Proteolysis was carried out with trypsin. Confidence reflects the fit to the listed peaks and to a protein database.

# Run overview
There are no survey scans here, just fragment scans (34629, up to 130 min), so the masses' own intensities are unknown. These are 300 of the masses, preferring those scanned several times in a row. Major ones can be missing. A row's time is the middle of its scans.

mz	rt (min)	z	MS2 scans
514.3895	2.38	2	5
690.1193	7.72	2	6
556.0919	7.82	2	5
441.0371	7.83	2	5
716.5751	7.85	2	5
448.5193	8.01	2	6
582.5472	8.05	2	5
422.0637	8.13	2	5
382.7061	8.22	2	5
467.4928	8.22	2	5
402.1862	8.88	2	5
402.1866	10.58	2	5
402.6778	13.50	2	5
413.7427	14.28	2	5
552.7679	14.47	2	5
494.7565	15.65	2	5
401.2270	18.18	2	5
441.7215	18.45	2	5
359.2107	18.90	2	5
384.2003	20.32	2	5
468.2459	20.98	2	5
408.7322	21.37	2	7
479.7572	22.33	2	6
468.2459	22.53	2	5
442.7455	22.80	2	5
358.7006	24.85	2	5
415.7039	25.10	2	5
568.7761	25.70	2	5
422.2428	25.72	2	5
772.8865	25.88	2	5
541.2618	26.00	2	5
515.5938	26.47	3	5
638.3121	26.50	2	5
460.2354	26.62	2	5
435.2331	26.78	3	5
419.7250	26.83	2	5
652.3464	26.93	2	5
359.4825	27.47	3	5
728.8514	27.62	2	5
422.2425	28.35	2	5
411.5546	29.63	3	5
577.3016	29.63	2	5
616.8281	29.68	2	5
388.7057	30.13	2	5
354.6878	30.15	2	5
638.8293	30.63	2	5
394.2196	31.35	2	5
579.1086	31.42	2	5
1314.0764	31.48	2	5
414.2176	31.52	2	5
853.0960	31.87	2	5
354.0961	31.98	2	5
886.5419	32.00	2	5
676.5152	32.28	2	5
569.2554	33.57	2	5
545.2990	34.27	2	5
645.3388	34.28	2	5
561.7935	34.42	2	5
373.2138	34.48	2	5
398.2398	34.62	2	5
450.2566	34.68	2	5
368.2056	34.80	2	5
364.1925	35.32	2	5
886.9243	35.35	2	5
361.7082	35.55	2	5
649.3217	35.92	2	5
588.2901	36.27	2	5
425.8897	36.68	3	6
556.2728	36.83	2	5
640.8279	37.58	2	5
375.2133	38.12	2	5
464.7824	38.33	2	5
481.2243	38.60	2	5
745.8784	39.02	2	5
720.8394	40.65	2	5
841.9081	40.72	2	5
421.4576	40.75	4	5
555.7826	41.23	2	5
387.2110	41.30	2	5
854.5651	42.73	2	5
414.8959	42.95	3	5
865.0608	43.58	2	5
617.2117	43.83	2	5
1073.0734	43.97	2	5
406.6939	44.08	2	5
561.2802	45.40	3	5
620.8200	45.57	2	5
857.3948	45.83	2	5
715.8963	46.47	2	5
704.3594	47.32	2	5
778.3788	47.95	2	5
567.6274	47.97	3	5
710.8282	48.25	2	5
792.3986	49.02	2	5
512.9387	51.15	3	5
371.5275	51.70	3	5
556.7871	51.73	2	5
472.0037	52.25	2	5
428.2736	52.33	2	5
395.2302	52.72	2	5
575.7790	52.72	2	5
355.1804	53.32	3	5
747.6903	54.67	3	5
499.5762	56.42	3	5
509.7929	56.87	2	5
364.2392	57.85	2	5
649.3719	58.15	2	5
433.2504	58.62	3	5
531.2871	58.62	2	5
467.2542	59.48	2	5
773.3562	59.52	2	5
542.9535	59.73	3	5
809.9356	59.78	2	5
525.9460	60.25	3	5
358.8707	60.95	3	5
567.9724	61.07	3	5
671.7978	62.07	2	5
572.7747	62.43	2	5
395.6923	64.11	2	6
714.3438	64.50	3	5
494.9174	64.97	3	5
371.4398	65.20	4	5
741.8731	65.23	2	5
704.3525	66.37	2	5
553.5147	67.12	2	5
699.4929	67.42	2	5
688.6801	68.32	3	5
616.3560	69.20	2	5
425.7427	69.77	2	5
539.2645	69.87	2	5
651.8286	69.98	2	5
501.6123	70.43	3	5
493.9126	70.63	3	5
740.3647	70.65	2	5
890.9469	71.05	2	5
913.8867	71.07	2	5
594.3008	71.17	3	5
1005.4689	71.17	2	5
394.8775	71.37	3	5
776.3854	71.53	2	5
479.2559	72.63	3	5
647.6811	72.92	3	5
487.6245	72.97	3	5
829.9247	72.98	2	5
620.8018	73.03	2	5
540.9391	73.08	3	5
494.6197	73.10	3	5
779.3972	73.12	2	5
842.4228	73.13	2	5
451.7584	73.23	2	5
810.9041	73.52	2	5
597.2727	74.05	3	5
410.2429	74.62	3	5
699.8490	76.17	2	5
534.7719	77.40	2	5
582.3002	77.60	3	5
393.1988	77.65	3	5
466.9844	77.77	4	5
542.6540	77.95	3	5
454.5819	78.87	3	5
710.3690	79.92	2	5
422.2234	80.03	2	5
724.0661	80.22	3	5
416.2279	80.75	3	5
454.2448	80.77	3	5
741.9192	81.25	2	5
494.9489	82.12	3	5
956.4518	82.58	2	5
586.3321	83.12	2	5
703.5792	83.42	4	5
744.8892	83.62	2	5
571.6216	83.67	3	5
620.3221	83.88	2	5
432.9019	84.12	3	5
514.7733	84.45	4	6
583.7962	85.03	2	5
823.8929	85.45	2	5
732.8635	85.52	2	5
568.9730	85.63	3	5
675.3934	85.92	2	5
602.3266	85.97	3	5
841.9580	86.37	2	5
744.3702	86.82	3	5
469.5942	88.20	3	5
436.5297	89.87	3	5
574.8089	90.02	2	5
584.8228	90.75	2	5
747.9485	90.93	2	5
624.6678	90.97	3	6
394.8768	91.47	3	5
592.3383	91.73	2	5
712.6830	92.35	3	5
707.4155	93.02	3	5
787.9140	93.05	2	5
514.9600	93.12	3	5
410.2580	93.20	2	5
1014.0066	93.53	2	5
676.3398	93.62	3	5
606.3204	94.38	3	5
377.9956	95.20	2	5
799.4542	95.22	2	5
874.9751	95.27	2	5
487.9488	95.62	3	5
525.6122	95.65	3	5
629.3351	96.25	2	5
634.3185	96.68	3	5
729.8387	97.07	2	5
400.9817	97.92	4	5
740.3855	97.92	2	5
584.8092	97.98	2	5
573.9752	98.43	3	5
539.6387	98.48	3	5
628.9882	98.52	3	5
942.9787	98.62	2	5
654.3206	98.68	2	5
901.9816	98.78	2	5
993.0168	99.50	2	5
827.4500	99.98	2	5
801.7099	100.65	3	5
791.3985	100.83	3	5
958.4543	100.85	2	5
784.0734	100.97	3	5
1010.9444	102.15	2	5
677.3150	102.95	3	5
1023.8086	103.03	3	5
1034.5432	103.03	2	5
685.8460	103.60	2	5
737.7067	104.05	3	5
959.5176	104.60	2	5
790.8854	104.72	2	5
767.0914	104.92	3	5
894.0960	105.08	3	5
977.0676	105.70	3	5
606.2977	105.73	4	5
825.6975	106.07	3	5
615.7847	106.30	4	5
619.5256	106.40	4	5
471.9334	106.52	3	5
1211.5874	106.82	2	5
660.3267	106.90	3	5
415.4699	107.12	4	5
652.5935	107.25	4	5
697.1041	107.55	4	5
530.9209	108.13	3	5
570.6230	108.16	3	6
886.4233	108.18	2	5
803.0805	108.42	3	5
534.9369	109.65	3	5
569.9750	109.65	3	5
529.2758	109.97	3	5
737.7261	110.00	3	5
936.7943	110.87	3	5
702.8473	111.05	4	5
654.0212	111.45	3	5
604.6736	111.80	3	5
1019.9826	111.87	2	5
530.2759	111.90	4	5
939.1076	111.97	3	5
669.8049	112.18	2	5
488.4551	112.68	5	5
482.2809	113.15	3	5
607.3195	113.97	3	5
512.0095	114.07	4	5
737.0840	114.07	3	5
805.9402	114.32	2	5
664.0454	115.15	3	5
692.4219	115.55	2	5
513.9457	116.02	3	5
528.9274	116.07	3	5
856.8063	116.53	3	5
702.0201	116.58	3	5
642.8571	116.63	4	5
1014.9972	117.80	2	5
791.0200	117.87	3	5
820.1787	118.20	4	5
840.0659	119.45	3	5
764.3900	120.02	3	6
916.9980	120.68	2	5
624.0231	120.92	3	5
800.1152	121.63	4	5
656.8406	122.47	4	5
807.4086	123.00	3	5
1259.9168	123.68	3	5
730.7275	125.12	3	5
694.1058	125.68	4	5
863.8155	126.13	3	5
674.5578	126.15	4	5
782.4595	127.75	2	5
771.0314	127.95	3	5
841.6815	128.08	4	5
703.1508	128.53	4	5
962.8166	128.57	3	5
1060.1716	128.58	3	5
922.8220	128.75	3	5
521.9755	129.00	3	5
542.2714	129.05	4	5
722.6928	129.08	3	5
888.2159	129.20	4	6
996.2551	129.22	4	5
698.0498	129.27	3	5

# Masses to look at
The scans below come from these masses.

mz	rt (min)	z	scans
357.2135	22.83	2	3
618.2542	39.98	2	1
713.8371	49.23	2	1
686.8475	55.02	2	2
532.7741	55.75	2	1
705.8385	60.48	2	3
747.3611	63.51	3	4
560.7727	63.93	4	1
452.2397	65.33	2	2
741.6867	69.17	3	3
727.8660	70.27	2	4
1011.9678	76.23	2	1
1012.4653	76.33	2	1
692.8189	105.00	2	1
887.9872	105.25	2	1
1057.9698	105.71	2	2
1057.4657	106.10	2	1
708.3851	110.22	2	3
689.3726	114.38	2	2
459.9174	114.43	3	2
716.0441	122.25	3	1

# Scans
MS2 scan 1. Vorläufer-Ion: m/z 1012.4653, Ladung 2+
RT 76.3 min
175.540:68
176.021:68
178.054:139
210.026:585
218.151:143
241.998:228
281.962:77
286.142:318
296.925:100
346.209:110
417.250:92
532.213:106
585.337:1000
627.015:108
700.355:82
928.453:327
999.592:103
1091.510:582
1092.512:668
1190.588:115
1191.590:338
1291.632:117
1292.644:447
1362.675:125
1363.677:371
Peaks accounted for: 218.151: y2, 346.209: y3, 417.250: y4, 585.337: y6, 700.355: y7, 928.453: y9, 1091.510: y10, 1190.588: y11, 1291.632: y12, 1362.675: y13, 286.142: b3, 532.213: b5, 1092.512: y10 M+1, 1191.590: y11 M+1, 1292.644: y12 M+1, 1363.677: y13 M+1
Ranked matches:
#1 LGDMDQATVYNNDPAAQAK at M+2: 98%

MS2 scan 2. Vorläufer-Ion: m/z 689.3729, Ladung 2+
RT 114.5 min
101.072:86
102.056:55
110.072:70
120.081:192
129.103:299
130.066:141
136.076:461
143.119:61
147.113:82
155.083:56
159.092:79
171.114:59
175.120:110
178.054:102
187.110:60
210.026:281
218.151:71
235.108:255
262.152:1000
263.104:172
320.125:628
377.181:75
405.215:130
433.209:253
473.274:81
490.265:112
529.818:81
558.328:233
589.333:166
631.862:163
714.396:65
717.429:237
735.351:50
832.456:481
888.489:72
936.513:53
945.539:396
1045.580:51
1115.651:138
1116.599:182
Peaks accounted for: 175.120: y1, 262.152: y2, 377.181: y3, 490.265: y4, 589.333: y5, 717.429: y6, 832.456: y7, 945.539: y8, 473.274: y8^2+, 529.818: y9^2+, 1115.651: y10, 558.328: y10^2+, 631.862: y11^2+, 263.104: b2, 320.125: b3, 433.209: b4, 888.489: b8, 1116.599: b10, 235.108: a2, 405.215: a4, 143.119: GL-28 internal, 171.114: GL internal, 120.081: imm. F
Ranked matches:
#1 DFGLIDKVIDSR: 99%

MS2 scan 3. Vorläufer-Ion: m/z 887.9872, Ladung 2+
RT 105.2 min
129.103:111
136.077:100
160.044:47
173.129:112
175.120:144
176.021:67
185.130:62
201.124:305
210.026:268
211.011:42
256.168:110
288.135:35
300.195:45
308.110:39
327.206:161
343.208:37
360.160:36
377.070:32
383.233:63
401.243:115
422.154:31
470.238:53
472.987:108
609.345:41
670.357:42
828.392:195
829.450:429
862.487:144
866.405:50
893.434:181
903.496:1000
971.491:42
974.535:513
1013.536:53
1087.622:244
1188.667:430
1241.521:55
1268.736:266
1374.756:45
Peaks accounted for: 175.120: y1, 903.496: y9, 974.535: y10, 1087.622: y11, 1188.667: y12, 1374.756: y13, 201.124: b2, 300.195: b3, 401.243: b4, 383.233: b4-18, 670.357: b6-18, 173.129: a2, 185.130: LA internal, 288.135: TW internal
Ranked matches:
#1 SIVTWTLAPTATGTSLR: 99%

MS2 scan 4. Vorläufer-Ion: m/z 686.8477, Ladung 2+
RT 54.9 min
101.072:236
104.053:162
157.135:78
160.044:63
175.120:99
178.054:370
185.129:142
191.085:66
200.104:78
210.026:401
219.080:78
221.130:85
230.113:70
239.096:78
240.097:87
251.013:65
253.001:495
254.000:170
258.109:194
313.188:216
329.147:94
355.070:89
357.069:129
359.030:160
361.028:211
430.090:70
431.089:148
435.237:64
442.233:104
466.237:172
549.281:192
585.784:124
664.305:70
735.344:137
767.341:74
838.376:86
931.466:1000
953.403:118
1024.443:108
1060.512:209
Peaks accounted for: 175.120: y1, 435.237: y3, 549.281: y4, 664.305: y5, 735.344: y6, 931.466: y8, 466.237: y8^2+, 1060.512: y9, 185.129: b2, 313.188: b3, 442.233: b4, 585.784: y10-18^2+, 157.135: a2, 329.147: AQE internal, 101.072: imm. Q
Ranked matches:
#1 IAQEPVADNPYR: 99%

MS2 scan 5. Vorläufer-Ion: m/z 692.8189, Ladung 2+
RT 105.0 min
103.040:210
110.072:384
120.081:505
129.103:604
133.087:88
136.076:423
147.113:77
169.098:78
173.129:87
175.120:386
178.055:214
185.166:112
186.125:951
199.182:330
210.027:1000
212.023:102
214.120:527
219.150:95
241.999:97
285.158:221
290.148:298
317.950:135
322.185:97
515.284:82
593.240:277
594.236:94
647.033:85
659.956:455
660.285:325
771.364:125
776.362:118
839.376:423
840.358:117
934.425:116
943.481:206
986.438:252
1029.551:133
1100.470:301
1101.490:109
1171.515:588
Peaks accounted for: 175.120: y1, 290.148: y2, 593.240: y5, 839.376: y7, 986.438: y8, 1171.515: y10, 214.120: b2, 285.158: b3, 186.125: a2, 120.081: imm. F
Ranked matches:
#1 NVANFFVGMDDR: 99%

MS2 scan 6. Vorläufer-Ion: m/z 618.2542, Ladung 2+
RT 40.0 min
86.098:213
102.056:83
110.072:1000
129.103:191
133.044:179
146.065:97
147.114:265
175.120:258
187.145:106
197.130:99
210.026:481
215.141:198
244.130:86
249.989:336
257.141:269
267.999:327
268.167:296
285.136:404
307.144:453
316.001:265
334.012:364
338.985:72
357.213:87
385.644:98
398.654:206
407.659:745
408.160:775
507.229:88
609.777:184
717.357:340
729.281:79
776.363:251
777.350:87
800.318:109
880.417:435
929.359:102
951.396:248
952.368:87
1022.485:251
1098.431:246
Peaks accounted for: 147.114: y1, 307.144: y2, 507.229: y4, 1098.431: y9, 285.136: b2, 729.281: b6, 800.318: b7, 929.359: b8, 129.103: y1-18, 257.141: a2, 102.056: imm. E, 110.072: imm. H, 133.044: imm. C(cam)
Ranked matches:
#1 HFEDAEAEC[Carbamidomethyl]K: 99%

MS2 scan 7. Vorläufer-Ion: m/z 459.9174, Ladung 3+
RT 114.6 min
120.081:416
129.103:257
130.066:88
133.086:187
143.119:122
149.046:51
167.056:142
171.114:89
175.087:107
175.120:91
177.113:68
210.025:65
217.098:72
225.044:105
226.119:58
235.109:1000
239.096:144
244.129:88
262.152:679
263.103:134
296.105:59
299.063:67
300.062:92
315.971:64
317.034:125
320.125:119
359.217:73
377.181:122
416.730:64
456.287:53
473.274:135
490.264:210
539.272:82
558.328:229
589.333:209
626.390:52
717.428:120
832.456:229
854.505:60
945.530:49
Same neutral mass as scan 2, in a different charge state and at about the same time. The peaks in common include that scan's y2, y3, y4, y5, y6, y7, y8^2+ and y10^2+.
Peaks accounted for: 175.120: y1, 262.152: y2, 377.181: y3, 490.264: y4, 589.333: y5, 717.428: y6, 359.217: y6^2+, 832.456: y7, 416.730: y7^2+, 473.274: y8^2+, 558.328: y10^2+, 263.103: b2, 320.125: b3, 235.109: a2, 143.119: GL-28 internal, 171.114: GL internal, 244.129: DK internal, 120.081: imm. F
Ranked matches:
#1 DFGLIDKVIDSR: 99%

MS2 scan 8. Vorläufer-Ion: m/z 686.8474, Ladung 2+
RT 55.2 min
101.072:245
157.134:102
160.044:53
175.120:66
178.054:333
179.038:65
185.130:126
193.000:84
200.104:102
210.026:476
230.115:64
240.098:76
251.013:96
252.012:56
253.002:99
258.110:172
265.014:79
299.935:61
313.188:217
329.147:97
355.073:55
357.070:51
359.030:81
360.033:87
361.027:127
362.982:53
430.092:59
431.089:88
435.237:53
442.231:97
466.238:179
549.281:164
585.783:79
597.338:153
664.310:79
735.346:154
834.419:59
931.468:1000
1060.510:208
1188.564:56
Same precursor as scan 4 and at about the same time. Shared peaks include scan 4's y1, y3, y4, y5, y6, y8, y8^2+ and y9.
Peaks accounted for: 175.120: y1, 435.237: y3, 549.281: y4, 664.310: y5, 735.346: y6, 834.419: y7, 931.468: y8, 466.238: y8^2+, 1060.510: y9, 1188.564: y10, 185.130: b2, 313.188: b3, 442.231: b4, 585.783: y10-18^2+, 157.134: a2, 200.104: AQ internal, 230.115: QE-28 internal, 240.098: QE-18 internal, 258.110: QE internal, 329.147: AQE internal, 101.072: imm. Q
Ranked matches:
#1 IAQEPVADNPYR: 99%

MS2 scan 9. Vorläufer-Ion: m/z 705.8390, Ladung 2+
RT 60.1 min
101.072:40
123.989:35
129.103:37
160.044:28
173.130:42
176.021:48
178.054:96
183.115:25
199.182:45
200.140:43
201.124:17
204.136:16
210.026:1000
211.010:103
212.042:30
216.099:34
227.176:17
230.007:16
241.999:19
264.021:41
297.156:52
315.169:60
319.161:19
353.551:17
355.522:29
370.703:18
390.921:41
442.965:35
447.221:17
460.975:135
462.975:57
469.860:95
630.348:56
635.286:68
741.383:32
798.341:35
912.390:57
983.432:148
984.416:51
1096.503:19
Peaks accounted for: 204.136: y2, 319.161: y3, 447.221: y4, 635.286: y6, 798.341: y7, 912.390: y8, 983.432: y9, 1096.503: y10, 201.124: b2, 315.169: b3, 129.103: y1-18, 183.115: b2-18, 297.156: b3-18, 173.130: a2, 101.072: imm. Q
Ranked matches:
#1 VTNIANYGMQDGK: 99%

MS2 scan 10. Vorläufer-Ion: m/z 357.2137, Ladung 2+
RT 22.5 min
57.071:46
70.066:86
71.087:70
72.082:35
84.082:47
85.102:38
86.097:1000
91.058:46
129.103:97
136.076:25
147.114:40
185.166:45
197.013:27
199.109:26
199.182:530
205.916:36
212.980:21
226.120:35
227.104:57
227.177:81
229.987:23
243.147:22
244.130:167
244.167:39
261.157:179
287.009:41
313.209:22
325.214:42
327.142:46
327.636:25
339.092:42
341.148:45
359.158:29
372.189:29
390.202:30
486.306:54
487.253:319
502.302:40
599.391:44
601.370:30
Peaks accounted for: none
Ranked matches: unidentified

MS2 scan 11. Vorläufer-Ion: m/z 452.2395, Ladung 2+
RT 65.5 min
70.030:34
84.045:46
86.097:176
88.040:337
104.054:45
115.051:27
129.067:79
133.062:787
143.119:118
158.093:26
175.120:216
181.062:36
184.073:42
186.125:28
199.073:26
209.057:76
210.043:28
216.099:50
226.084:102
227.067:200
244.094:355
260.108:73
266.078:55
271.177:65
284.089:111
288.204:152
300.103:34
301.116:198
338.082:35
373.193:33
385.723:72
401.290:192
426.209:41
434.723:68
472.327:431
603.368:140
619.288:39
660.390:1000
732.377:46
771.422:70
Peaks accounted for: 175.120: y1, 288.204: y2, 401.290: y3, 472.327: y4, 603.368: y5, 660.390: y6, 244.094: b2, 301.116: b3, 158.093: y1-17, 271.177: y2-17, 771.422: y7-17, 226.084: b2-18, 227.067: b2-17, 284.089: b3-17, 88.040: a1, 216.099: a2, 260.108: GMA internal, 373.193: GMAI internal, 84.045: imm. Q-17, 86.097: imm. L/I, 104.054: imm. M
Ranked matches:
#1 DQGMAILR: 99%

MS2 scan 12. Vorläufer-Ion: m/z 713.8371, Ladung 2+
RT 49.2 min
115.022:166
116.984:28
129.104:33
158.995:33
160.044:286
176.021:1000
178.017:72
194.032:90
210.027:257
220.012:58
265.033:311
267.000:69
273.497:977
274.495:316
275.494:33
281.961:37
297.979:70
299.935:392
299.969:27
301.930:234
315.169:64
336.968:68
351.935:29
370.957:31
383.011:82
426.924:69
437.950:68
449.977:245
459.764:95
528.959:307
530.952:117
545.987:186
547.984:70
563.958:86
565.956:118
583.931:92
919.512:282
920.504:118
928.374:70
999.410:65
Relative to scan 9, the neutral mass is about 16.00 Da heavier. Recurring here: scan 9's b3. Moved by the same mass: that scan's y8 to 928.374, y9 to 999.410.
Peaks accounted for: 928.374: y8, 999.410: y9, 315.169: b3, 129.104: y1-18
Ranked matches:
#1 VTNIANYGM[Oxidation]QDGK: 90%

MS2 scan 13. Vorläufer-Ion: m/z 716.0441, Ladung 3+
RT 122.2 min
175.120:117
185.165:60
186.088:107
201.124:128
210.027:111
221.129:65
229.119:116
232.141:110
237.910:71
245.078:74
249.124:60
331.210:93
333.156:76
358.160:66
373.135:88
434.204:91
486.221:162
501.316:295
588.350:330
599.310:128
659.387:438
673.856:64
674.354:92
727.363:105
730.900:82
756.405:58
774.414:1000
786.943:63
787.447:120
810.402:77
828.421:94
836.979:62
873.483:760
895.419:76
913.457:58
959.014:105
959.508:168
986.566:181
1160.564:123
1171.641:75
Peaks accounted for: 175.120: y1, 232.141: y2, 331.210: y3, 501.316: y5, 588.350: y6, 659.387: y7, 774.414: y8, 873.483: y9, 986.566: y10, 1171.641: y12, 959.508: y18^2+, 229.119: b2, 358.160: b3, 486.221: b4, 599.310: b5, 727.363: b6, 828.421: b7, 1160.564: b10, 756.405: y8-18, 810.402: b7-18, 201.124: a2, 186.088: GQ internal, 221.129: TF-28 internal, 245.078: DE internal, 249.124: TF internal, 333.156: FGQ internal, 373.135: DEQ internal, 434.204: QTFG internal
Ranked matches:
#1 LDEQLQTFGQIVDASGLVGR: 50%
#2 LDEQLQTFGQIVDASGIVGR: 50%
These differ only by I and L, which have the same mass.

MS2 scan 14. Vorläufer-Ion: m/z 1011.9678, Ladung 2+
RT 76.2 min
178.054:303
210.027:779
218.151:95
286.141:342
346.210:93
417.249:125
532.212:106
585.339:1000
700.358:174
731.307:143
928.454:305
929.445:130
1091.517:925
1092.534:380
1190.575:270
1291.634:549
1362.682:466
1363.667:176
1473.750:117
Peaks accounted for: 218.151: y2, 346.210: y3, 417.249: y4, 585.339: y6, 700.358: y7, 928.454: y9, 1091.517: y10, 1190.575: y11, 1291.634: y12, 1362.682: y13, 286.141: b3, 532.212: b5, 731.307: b7
Ranked matches:
#1 LGDMDQATVYNNDPAAQAK at M+1: 99%

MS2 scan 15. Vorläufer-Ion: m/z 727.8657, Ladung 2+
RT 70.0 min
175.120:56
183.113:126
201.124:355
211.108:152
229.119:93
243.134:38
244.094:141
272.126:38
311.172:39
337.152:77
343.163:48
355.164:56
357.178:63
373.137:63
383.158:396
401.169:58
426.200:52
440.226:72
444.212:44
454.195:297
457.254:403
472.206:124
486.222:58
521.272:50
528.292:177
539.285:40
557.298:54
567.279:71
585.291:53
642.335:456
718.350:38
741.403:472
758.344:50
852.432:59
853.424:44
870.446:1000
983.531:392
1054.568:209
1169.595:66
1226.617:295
Peaks accounted for: 175.120: y1, 457.254: y5, 528.292: y6, 642.335: y7, 741.403: y8, 870.446: y9, 983.531: y10, 1054.568: y11, 1169.595: y12, 1226.617: y13, 229.119: b2, 401.169: b4, 472.206: b5, 585.291: b6, 440.226: y5-17, 852.432: y9-18, 853.424: y9-17, 211.108: b2-18, 383.158: b4-18, 454.195: b5-18, 567.279: b6-18, 201.124: a2, 444.212: a5, 557.298: a6, 243.134: IE internal, 244.094: GDA internal, 272.126: VGD internal, 343.163: EVN internal, 357.178: GDAI internal
Ranked matches:
#1 EVGDAIEVNAPGGAR: 99%

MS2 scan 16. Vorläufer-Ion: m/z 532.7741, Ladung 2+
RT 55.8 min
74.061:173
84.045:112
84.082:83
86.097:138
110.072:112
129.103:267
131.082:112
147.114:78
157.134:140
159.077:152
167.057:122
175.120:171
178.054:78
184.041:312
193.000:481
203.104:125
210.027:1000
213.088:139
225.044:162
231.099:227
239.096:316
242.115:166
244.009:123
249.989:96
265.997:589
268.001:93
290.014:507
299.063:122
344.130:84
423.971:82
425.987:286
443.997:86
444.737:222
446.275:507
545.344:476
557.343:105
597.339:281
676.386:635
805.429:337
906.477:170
Peaks accounted for: 175.120: y1, 446.275: y4, 545.344: y5, 676.386: y6, 805.429: y7, 906.477: y8, 159.077: b2, 444.737: y8-18^2+, 242.115: b3-18, 131.082: a2, 74.061: imm. T, 84.045: imm. E-18, 86.097: imm. L/I
Ranked matches:
#1 ASTEMVSALR: 99%

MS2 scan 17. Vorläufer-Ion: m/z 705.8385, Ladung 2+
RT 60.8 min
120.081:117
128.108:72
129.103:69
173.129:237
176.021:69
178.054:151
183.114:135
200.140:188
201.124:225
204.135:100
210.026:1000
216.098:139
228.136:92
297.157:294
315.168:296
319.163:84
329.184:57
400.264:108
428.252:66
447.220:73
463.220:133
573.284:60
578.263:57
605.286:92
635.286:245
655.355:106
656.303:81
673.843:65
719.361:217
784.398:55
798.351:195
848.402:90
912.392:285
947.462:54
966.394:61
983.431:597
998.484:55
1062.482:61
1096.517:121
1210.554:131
Same precursor as scan 9. Recurring here: that scan's y2, y3, y4, y6, y7, y8, y9 and y10.
Peaks accounted for: 204.135: y2, 319.163: y3, 447.220: y4, 578.263: y5, 635.286: y6, 798.351: y7, 912.392: y8, 983.431: y9, 1096.517: y10, 1210.554: y11, 656.303: y12^2+, 201.124: b2, 315.168: b3, 428.252: b4, 129.103: y1-18, 183.114: b2-18, 297.157: b3-18, 173.129: a2, 200.140: NI-28 internal, 216.098: TN internal, 228.136: NI internal, 329.184: TNI internal
Ranked matches:
#1 VTNIANYGMQDGK: 99%

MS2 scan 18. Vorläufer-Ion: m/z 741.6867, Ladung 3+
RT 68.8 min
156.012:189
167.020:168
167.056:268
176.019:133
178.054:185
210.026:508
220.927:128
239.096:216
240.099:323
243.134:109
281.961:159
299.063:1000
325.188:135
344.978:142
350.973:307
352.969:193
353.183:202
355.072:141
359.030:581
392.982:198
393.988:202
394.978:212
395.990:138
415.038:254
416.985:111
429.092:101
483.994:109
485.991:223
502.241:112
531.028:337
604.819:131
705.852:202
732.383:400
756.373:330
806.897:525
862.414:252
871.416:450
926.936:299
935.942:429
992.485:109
Peaks accounted for: 604.819: y9^2+, 705.852: y11^2+, 756.373: y12^2+, 806.897: y13^2+, 871.416: y14^2+, 935.942: y15^2+, 992.485: y16^2+, 240.099: b2, 353.183: b3, 862.414: y14-18^2+, 926.936: y15-18^2+, 325.188: a3
Ranked matches:
#1 [Gln->pyro-Glu]-QQIEETTSDYDKEKLQER: 90%

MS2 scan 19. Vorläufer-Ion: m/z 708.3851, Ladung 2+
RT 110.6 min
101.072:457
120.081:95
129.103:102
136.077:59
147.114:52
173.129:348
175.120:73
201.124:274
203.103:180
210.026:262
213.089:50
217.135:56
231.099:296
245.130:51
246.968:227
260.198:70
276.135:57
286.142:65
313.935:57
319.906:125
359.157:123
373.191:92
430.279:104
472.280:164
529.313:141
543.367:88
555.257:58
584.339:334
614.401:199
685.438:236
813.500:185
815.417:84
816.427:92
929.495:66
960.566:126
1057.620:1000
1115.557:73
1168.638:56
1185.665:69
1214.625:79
Peaks accounted for: 175.120: y1, 430.279: y4, 543.367: y5, 614.401: y6, 685.438: y7, 813.500: y8, 960.566: y9, 1057.620: y10, 529.313: y10^2+, 231.099: b2, 359.157: b3, 213.089: b2-18, 203.103: a2, 217.135: PF-28 internal, 245.130: PF internal, 276.135: FQ internal, 373.191: QPF internal, 101.072: imm. Q, 120.081: imm. F
Ranked matches:
#1 TEQPFQAALAALR: 99%

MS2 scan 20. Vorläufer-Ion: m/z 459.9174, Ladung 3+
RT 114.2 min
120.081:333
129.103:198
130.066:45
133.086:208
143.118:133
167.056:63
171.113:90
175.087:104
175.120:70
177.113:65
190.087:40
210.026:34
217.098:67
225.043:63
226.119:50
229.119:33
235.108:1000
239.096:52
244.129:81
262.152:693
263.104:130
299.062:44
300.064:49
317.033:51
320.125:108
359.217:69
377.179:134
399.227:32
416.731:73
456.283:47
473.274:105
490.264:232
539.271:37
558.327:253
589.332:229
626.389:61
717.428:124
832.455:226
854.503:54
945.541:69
The same precursor as scan 7 and at about the same time. The peaks in common include that scan's y4, y5, y6, y6^2+, y7, y7^2+, y8^2+ and y10^2+.
Peaks accounted for: 175.120: y1, 262.152: y2, 377.179: y3, 490.264: y4, 589.332: y5, 717.428: y6, 359.217: y6^2+, 832.455: y7, 416.731: y7^2+, 945.541: y8, 473.274: y8^2+, 558.327: y10^2+, 263.104: b2, 320.125: b3, 235.108: a2, 143.118: GL-28 internal, 171.113: GL internal, 229.119: ID internal, 244.129: DK internal, 399.227: GLID internal, 456.283: IDKV internal, 120.081: imm. F
Ranked matches:
#1 DFGLIDKVIDSR: 99%

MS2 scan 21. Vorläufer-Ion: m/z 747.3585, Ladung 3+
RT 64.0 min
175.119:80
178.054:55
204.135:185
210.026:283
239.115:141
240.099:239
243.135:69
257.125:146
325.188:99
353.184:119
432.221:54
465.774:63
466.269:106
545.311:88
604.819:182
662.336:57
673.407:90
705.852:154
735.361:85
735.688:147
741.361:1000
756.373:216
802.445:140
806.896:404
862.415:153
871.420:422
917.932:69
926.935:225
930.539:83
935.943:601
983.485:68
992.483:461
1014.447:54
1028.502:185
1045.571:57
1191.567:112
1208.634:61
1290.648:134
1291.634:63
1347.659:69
Compared with scan 18, the neutral mass is about 17.02 Da heavier. The peaks in common include scan 18's y9^2+, y11^2+, y12^2+, y13^2+, y14^2+, y15^2+ and y16^2+.
Peaks accounted for: 175.119: y1, 432.221: y3, 545.311: y4, 673.407: y5, 802.445: y6, 930.539: y7, 465.774: y7^2+, 1045.571: y8, 1208.634: y9, 604.819: y9^2+, 662.336: y10^2+, 705.852: y11^2+, 756.373: y12^2+, 806.896: y13^2+, 871.420: y14^2+, 935.943: y15^2+, 992.483: y16^2+, 257.125: b2, 862.415: y14-18^2+, 926.935: y15-18^2+, 983.485: y16-18^2+, 239.115: b2-18, 240.099: b2-17, 353.184: b3-17, 1014.447: b9-18, 741.361: prec-18^3+, 243.135: IE internal
Ranked matches:
#1 QQIEETTSDYDKEKLQER: 99%
Likely also present: AAEGDRVTIDYVGK (2+), giving 204.135: y2, 466.269: y4, 1028.502: b10, 1191.567: b11, 1347.659: b13

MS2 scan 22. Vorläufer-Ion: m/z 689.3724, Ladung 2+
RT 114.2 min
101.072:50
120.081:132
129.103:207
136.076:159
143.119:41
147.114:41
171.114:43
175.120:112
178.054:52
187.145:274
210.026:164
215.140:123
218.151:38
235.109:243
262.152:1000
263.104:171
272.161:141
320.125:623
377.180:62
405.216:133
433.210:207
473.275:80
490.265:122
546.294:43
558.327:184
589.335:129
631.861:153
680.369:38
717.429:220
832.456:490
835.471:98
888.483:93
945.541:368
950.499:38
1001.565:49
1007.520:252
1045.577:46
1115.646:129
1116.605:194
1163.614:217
Same neutral mass as scan 7, in a different charge state and at about the same time. Shared peaks include scan 7's y2, y3, y4, y5, y6, y7, y8^2+ and y10^2+.
Peaks accounted for: 175.120: y1, 262.152: y2, 377.180: y3, 490.265: y4, 589.335: y5, 717.429: y6, 832.456: y7, 945.541: y8, 473.275: y8^2+, 1115.646: y10, 558.327: y10^2+, 631.861: y11^2+, 263.104: b2, 320.125: b3, 433.210: b4, 546.294: b5, 888.483: b8, 1001.565: b9, 1116.605: b10, 235.109: a2, 405.216: a4, 680.369: prec-18^2+, 143.119: GL-28 internal, 171.114: GL internal, 120.081: imm. F
Ranked matches:
#1 DFGLIDKVIDSR: 99%

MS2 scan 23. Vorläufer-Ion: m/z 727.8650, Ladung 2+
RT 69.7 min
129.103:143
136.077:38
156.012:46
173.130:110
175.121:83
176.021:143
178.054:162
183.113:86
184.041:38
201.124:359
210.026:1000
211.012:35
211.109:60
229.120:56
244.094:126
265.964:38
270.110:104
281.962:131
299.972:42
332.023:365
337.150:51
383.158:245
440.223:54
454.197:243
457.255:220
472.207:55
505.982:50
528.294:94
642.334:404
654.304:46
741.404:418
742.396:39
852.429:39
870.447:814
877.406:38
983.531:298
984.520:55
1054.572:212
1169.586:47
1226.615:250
Same precursor as scan 15 and at about the same time. Recurring here: scan 15's y6, y7, y8, y9, y10, y11, y12 and y13.
Peaks accounted for: 175.121: y1, 457.255: y5, 528.294: y6, 642.334: y7, 741.404: y8, 870.447: y9, 983.531: y10, 1054.572: y11, 1169.586: y12, 1226.615: y13, 229.120: b2, 472.207: b5, 440.223: y5-17, 852.429: y9-18, 211.109: b2-18, 383.158: b4-18, 454.197: b5-18, 201.124: a2, 244.094: GDA internal
Ranked matches:
#1 EVGDAIEVNAPGGAR: 99%

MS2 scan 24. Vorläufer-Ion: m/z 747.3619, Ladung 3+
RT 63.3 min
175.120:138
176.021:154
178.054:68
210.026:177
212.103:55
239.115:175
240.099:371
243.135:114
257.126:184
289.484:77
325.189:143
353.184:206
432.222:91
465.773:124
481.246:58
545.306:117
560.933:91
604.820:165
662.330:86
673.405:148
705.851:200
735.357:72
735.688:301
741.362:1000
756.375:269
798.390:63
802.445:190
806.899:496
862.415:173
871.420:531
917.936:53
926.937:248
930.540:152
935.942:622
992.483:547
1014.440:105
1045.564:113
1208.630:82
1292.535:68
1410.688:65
Same precursor as scan 21. Shared peaks include scan 21's y9^2+, y10^2+, y11^2+, y12^2+, y13^2+, y14^2+, y15^2+ and y16^2+.
Peaks accounted for: 175.120: y1, 432.222: y3, 545.306: y4, 673.405: y5, 802.445: y6, 930.540: y7, 465.773: y7^2+, 1045.564: y8, 1208.630: y9, 604.820: y9^2+, 662.330: y10^2+, 1410.688: y11, 705.851: y11^2+, 756.375: y12^2+, 806.899: y13^2+, 871.420: y14^2+, 935.942: y15^2+, 992.483: y16^2+, 257.126: b2, 798.390: y13-17^2+, 862.415: y14-18^2+, 926.937: y15-18^2+, 239.115: b2-18, 240.099: b2-17, 353.184: b3-17, 481.246: b4-18, 1014.440: b9-18, 1292.535: b11-18, 741.362: prec-18^3+, 243.135: IE internal
Ranked matches:
#1 QQIEETTSDYDKEKLQER: 99%

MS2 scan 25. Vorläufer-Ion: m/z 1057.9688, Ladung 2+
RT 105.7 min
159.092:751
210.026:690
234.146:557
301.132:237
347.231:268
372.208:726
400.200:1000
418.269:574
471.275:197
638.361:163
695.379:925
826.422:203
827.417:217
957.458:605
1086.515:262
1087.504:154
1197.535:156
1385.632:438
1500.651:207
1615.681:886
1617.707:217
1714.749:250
Peaks accounted for: 234.146: y2, 347.231: y3, 418.269: y4, 638.361: y6, 695.379: y7, 826.422: y8, 957.458: y9, 1086.515: y10, 1385.632: y13, 1500.651: y14, 1615.681: y15, 1714.749: y16, 400.200: b4, 1197.535: y11-17, 372.208: a4, 301.132: GGW internal, 159.092: imm. W
Ranked matches:
#1 VGGWVDDGNQEMMGGYALSK at M+1: 99%

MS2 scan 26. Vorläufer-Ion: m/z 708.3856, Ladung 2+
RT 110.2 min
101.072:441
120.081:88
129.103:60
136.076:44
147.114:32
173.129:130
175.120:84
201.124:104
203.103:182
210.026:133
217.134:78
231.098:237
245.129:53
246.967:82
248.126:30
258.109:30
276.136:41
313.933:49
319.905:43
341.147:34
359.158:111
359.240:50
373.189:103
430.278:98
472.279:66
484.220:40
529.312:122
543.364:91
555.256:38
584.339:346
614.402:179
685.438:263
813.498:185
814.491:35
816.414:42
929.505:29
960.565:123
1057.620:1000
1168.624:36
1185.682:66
Same precursor as scan 19 and at about the same time. The peaks in common include that scan's y4, y5, y6, y7, y8, y9, y10 and y10^2+.
Peaks accounted for: 175.120: y1, 359.240: y3, 430.278: y4, 543.364: y5, 614.402: y6, 685.438: y7, 813.498: y8, 960.565: y9, 1057.620: y10, 529.312: y10^2+, 1185.682: y11, 231.098: b2, 359.158: b3, 341.147: b3-18, 203.103: a2, 217.134: PF-28 internal, 245.129: PF internal, 258.109: EQ internal, 276.136: FQ internal, 373.189: QPF internal, 101.072: imm. Q, 120.081: imm. F
Ranked matches:
#1 TEQPFQAALAALR: 99%

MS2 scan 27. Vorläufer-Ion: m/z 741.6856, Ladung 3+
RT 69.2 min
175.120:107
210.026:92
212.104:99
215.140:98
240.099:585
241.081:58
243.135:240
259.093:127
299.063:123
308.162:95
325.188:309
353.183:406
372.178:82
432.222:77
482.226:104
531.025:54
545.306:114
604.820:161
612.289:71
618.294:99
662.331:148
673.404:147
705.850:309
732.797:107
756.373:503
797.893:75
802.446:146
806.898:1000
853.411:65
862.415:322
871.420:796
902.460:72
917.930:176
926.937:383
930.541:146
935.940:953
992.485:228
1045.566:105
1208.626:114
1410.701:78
Same precursor as scan 18 and at about the same time. Recurring here: scan 18's b3, y9^2+, y11^2+, y12^2+, y13^2+, y14^2+, y15^2+ and y16^2+.
Peaks accounted for: 175.120: y1, 432.222: y3, 545.306: y4, 673.404: y5, 802.446: y6, 930.541: y7, 1045.566: y8, 1208.626: y9, 604.820: y9^2+, 662.331: y10^2+, 1410.701: y11, 705.850: y11^2+, 756.373: y12^2+, 806.898: y13^2+, 871.420: y14^2+, 935.940: y15^2+, 992.485: y16^2+, 240.099: b2, 353.183: b3, 482.226: b4, 797.893: y13-18^2+, 862.415: y14-18^2+, 926.937: y15-18^2+, 212.104: a2, 325.188: a3, 215.140: IE-28 internal, 241.081: EE-18 internal, 243.135: IE internal, 259.093: EE internal, 372.178: IEE internal
Ranked matches:
#1 [Gln->pyro-Glu]-QQIEETTSDYDKEKLQER: 99%

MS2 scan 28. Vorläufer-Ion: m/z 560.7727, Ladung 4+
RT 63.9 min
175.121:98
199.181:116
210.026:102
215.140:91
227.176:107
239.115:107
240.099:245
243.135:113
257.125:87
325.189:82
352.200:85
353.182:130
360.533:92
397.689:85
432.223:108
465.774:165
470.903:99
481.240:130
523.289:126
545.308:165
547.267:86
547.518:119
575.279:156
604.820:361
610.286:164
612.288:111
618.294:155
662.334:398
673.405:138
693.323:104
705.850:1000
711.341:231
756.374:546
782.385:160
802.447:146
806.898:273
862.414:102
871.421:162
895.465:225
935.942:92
Same neutral mass as scan 24, at another charge. The peaks in common include that scan's y7^2+, y9^2+, y10^2+, y11^2+, y12^2+, y13^2+, y14^2+ and y15^2+.
Peaks accounted for: 175.121: y1, 432.223: y3, 545.308: y4, 673.405: y5, 802.447: y6, 465.774: y7^2+, 523.289: y8^2+, 604.820: y9^2+, 662.334: y10^2+, 705.850: y11^2+, 470.903: y11^3+, 756.374: y12^2+, 806.898: y13^2+, 871.421: y14^2+, 935.942: y15^2+, 257.125: b2, 862.414: y14-18^2+, 239.115: b2-18, 240.099: b2-17, 352.200: b3-18, 353.182: b3-17, 481.240: b4-18, 610.286: b5-18, 711.341: b6-18, 215.140: IE-28 internal, 243.135: IE internal
Ranked matches:
#1 QQIEETTSDYDKEKLQER: 99%

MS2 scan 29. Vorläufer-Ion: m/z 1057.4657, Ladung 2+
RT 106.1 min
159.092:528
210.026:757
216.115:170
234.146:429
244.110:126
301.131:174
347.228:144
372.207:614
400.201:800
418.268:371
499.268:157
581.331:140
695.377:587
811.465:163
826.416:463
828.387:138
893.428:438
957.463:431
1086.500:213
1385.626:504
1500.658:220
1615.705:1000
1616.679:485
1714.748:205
Peaks accounted for: 234.146: y2, 347.228: y3, 418.268: y4, 581.331: y5, 695.377: y7, 826.416: y8, 957.463: y9, 1086.500: y10, 1385.626: y13, 1500.658: y14, 1714.748: y16, 400.201: b4, 499.268: b5, 372.207: a4, 216.115: GW-28 internal, 244.110: GW internal, 301.131: GGW internal, 159.092: imm. W
Ranked matches:
#1 VGGWVDDGNQEMMGGYALSK: 99%

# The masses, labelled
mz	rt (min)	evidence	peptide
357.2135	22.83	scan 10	unknown
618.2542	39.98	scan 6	HFEDAEAEC[Carbamidomethyl]K
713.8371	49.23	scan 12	VTNIANYGM[Oxidation]QDGK
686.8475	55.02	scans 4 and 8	IAQEPVADNPYR
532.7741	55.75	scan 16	ASTEMVSALR
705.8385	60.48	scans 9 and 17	VTNIANYGMQDGK
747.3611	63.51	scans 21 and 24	QQIEETTSDYDKEKLQER
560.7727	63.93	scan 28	QQIEETTSDYDKEKLQER
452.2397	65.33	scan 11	DQGMAILR
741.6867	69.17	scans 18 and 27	[Gln->pyro-Glu]-QQIEETTSDYDKEKLQER
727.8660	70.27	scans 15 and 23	EVGDAIEVNAPGGAR
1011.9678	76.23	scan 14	LGDMDQATVYNNDPAAQAK at M+1
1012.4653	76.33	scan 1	LGDMDQATVYNNDPAAQAK at M+2
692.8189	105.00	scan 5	NVANFFVGMDDR
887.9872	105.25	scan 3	SIVTWTLAPTATGTSLR
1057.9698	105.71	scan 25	VGGWVDDGNQEMMGGYALSK at M+1
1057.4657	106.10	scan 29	VGGWVDDGNQEMMGGYALSK
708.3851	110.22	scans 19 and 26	TEQPFQAALAALR
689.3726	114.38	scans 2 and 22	DFGLIDKVIDSR
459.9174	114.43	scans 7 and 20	DFGLIDKVIDSR
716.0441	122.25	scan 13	LDEQLQTFGQIVDASGLVGR (I or L uncertain)